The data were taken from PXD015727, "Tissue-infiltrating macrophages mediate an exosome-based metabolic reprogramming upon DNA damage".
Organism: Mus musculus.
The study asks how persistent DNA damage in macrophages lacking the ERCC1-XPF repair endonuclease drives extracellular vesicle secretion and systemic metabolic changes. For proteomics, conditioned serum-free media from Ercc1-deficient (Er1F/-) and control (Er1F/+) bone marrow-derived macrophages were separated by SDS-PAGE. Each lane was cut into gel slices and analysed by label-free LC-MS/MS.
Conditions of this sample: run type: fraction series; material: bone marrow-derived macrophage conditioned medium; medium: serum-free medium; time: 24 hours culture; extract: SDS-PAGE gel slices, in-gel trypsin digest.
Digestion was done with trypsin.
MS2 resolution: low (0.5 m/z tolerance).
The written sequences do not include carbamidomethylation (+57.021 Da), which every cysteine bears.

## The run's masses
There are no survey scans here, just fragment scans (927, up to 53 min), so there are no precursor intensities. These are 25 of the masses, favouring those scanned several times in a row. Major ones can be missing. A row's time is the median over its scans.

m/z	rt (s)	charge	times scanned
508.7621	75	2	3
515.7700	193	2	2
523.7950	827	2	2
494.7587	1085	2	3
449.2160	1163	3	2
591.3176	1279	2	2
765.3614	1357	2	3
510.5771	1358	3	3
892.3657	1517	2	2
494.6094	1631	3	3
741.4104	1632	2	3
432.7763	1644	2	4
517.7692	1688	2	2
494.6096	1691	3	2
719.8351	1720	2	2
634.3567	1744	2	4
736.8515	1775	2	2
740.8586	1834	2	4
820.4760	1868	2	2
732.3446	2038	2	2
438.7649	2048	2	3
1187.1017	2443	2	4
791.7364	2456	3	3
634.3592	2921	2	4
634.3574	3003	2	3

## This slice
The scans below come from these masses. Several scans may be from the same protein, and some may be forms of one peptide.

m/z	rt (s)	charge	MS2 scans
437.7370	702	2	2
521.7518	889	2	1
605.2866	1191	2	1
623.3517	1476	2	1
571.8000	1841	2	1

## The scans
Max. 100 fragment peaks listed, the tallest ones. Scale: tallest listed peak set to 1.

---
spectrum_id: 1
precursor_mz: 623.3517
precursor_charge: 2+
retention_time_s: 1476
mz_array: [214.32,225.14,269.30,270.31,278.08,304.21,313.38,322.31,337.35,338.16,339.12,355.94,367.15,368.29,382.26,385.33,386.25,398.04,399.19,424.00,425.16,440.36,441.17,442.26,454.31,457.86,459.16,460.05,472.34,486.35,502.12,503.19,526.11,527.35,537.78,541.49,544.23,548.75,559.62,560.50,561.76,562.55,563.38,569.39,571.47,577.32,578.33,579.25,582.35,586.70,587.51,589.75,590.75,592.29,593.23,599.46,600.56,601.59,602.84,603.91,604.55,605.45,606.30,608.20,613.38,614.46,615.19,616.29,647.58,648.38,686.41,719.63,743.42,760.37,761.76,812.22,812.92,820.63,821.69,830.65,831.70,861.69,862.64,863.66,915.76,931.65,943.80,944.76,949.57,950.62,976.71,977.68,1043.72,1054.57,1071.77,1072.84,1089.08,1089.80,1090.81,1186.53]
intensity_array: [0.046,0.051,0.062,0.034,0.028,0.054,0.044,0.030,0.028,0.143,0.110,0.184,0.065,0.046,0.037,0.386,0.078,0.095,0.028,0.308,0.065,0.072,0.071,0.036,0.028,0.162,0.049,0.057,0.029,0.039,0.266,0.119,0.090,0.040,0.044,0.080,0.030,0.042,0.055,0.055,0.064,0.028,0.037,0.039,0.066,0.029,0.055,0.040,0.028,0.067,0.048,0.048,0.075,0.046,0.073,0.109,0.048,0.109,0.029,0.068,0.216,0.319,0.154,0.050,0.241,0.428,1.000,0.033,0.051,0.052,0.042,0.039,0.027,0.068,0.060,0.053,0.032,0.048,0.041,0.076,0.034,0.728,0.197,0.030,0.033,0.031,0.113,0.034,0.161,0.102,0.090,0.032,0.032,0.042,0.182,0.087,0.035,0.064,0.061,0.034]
Peptide matches:
* RLDTISGSLQR (confidence 99%)
From: EMILIN-2 (Emilin2, Q8K482)
Fragment ions: y8 861.69, precursor-18^2+ 614.46, b3 385.33, y8 iso1 862.64, b10 1071.77, b9 943.80, b5 599.46, y9 976.71, b10 iso1 1072.84, b3 iso1 386.25, b8 830.65, y10 1089.80, y6 647.58, b5 iso1 600.56, b6 686.41, b9 iso1 944.76, b8 iso1 831.70, y9 iso1 977.68

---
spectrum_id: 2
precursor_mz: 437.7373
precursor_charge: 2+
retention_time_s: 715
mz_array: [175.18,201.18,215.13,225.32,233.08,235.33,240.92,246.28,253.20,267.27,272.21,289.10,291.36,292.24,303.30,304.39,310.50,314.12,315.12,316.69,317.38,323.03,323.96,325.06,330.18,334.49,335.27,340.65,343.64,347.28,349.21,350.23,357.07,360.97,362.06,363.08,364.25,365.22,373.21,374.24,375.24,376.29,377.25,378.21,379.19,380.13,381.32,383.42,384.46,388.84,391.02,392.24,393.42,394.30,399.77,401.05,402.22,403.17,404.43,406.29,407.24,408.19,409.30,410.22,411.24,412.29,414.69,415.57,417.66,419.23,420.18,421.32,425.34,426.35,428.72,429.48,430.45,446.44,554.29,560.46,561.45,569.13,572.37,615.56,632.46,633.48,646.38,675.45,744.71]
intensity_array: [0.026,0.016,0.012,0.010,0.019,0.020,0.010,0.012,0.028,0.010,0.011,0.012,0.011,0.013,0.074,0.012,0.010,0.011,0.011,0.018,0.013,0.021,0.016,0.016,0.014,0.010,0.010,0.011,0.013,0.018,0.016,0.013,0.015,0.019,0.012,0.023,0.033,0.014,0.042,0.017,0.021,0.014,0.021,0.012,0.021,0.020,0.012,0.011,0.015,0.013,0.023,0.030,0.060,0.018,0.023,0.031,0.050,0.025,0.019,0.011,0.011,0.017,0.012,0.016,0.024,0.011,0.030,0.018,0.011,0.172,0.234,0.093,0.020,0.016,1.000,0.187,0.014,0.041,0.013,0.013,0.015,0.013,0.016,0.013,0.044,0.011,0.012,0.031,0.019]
Peptide matches:
* LNSNAEVK (confidence 55%)
* ELAEEKR (confidence 5%)
* something else (confidence 40%)
More than one peptide fits the precursor and some of the fragments.
From: DNA-dependent metalloprotease SPRTN (Sprtn, G3X912), if the peptide is right
Fragment ions under the best match: precursor-18^2+ 428.72, y4 446.44, b4-18 411.24, y3 375.24

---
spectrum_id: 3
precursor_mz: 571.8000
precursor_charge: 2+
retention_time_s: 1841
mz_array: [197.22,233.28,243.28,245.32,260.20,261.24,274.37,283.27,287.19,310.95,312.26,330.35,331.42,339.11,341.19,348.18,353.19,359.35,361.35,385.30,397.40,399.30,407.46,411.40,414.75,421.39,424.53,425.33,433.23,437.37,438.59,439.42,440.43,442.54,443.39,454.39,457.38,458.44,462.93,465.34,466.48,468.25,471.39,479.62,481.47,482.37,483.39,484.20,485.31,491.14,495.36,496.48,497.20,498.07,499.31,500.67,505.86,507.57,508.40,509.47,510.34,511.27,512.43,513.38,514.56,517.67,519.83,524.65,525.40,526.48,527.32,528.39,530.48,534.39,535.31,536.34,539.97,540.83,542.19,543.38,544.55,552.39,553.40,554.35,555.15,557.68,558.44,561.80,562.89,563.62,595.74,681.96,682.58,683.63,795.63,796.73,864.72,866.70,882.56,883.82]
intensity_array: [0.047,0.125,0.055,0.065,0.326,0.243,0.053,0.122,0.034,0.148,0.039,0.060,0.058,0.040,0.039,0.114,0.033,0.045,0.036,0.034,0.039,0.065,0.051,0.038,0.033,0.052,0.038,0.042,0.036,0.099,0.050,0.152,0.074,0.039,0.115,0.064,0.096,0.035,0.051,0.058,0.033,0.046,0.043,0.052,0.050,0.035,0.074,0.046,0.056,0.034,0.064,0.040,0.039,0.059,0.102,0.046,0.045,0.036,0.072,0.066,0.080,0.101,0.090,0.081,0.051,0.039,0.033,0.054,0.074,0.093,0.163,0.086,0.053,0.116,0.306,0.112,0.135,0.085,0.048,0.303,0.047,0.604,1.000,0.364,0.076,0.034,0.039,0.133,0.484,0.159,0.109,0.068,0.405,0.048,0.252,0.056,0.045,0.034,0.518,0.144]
Peptide matches:
* M(+15.99)LSISSAYVR (confidence 99%)
From: E3 ubiquitin-protein ligase RNF213 (Rnf213, E9Q555)
Fragment ions: y8 882.56, precursor-18^2+ 562.89, y6 682.58, y7 795.63, a2 233.28, b4-18 443.39, b3 348.18, y3 437.37, y4 508.40, b3-18 330.35, y7 iso1 796.73, b2-18 243.28, y2 274.37, b5-18 530.48, y6 iso1 683.63

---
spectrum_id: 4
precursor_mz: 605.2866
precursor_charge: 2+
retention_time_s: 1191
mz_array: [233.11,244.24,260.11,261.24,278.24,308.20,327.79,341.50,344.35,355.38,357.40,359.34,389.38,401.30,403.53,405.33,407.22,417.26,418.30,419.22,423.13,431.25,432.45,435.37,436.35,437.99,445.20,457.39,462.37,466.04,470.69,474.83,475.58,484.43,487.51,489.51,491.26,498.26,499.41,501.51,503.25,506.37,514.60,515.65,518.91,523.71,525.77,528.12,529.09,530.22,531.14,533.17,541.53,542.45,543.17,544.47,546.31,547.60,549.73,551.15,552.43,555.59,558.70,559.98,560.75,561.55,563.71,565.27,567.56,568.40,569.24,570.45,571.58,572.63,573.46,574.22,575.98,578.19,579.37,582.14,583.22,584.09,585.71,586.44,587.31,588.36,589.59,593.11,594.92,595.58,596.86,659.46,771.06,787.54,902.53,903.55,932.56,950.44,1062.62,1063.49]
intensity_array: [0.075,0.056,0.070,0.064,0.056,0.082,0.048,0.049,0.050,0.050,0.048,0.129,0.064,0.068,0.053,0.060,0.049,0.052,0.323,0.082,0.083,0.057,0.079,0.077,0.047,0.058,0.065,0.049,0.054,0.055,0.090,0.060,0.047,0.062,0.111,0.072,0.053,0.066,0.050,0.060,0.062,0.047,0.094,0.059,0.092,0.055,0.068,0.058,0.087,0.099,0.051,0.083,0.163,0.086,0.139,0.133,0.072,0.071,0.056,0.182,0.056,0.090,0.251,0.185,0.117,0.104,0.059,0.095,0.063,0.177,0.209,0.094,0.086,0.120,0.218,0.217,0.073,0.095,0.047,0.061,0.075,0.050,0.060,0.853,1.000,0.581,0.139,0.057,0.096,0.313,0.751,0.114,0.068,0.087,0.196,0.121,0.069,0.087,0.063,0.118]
Peptide matches:
* M(+15.99)CDQTAQVLK (confidence 99%)
From: E3 ubiquitin-protein ligase RNF213 (Rnf213, E9Q555)
Fragment ions: y8 902.53, b4 551.15, y3 359.34, y8 iso1 903.55, b9 1063.49, y6 659.46, y4 487.51, b8 950.44, y7 787.54, b4-18 533.17, b3 423.13, b2 308.20, y9 1062.62

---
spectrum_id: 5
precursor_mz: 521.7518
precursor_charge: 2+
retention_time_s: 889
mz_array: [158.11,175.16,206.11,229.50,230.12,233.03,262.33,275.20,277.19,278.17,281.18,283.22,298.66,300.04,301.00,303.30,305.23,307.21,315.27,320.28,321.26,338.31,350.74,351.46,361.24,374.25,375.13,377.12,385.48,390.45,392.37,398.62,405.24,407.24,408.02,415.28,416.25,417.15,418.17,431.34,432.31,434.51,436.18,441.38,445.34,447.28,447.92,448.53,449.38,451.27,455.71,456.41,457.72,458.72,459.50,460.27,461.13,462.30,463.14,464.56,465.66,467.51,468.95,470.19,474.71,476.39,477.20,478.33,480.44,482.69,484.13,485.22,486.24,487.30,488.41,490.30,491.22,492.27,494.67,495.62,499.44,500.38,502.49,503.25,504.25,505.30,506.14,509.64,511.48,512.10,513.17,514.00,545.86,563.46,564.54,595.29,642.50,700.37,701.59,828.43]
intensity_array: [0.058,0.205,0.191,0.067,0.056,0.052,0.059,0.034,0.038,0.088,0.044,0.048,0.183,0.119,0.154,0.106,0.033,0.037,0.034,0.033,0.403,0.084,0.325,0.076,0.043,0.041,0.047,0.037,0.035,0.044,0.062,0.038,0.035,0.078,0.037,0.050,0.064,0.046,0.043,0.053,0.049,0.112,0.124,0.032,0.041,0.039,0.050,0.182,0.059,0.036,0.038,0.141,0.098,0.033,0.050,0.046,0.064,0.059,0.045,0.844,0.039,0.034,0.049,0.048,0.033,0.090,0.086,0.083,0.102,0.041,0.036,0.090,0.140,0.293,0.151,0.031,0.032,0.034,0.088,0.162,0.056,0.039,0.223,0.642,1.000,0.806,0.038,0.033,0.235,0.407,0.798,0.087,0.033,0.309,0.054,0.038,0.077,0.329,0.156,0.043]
Peptide matches:
* DGGLHDSVSR (confidence 99%)
From: E3 ubiquitin-protein ligase RNF213 (Rnf213, E9Q555)
Fragment ions: y9^2+ 464.56, precursor-18^2+ 513.17, y6 700.37, y6^2+ 350.74, y5 563.46, y1 175.16, y4 448.53, b5 480.44, y2 262.33, y4 iso1 449.38, b3 230.12, y5 iso1 564.54, y3 361.24, b6 595.29, a4 315.27

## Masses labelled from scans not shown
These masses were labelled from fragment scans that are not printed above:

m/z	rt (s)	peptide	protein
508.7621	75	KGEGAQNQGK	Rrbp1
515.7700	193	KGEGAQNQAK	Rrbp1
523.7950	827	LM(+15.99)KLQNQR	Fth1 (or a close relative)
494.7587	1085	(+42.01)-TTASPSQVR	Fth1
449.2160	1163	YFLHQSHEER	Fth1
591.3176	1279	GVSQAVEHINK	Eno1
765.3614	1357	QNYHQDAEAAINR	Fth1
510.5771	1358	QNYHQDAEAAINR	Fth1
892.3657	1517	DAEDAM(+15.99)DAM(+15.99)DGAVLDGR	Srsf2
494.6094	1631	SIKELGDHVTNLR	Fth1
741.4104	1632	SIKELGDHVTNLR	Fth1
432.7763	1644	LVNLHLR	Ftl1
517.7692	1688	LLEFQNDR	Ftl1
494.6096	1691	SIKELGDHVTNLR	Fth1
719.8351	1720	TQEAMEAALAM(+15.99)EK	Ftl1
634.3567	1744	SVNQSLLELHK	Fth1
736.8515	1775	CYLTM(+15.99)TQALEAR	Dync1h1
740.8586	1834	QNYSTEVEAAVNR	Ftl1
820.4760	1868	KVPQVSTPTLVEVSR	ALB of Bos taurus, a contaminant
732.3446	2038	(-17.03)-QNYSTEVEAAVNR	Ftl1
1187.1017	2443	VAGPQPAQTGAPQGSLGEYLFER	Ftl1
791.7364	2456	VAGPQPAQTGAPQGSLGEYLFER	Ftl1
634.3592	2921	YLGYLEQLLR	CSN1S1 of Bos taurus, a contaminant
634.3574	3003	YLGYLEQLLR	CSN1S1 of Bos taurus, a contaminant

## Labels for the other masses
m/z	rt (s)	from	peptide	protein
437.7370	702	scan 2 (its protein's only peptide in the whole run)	LNSNAEVK (uncertain)	Sprtn, if the peptide is right (rests on one peptide)
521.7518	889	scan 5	DGGLHDSVSR	Rnf213
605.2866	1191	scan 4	M(+15.99)CDQTAQVLK	Rnf213
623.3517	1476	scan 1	RLDTISGSLQR	Emilin2
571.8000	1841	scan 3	M(+15.99)LSISSAYVR	Rnf213
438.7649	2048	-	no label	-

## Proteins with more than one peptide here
- Scans 3, 4 and 5: 3 peptides of E3 ubiquitin-protein ligase RNF213 (Rnf213, E9Q555). These scans cover residues 893-902, 957-966 and 4999-5008 of its 5148 residues.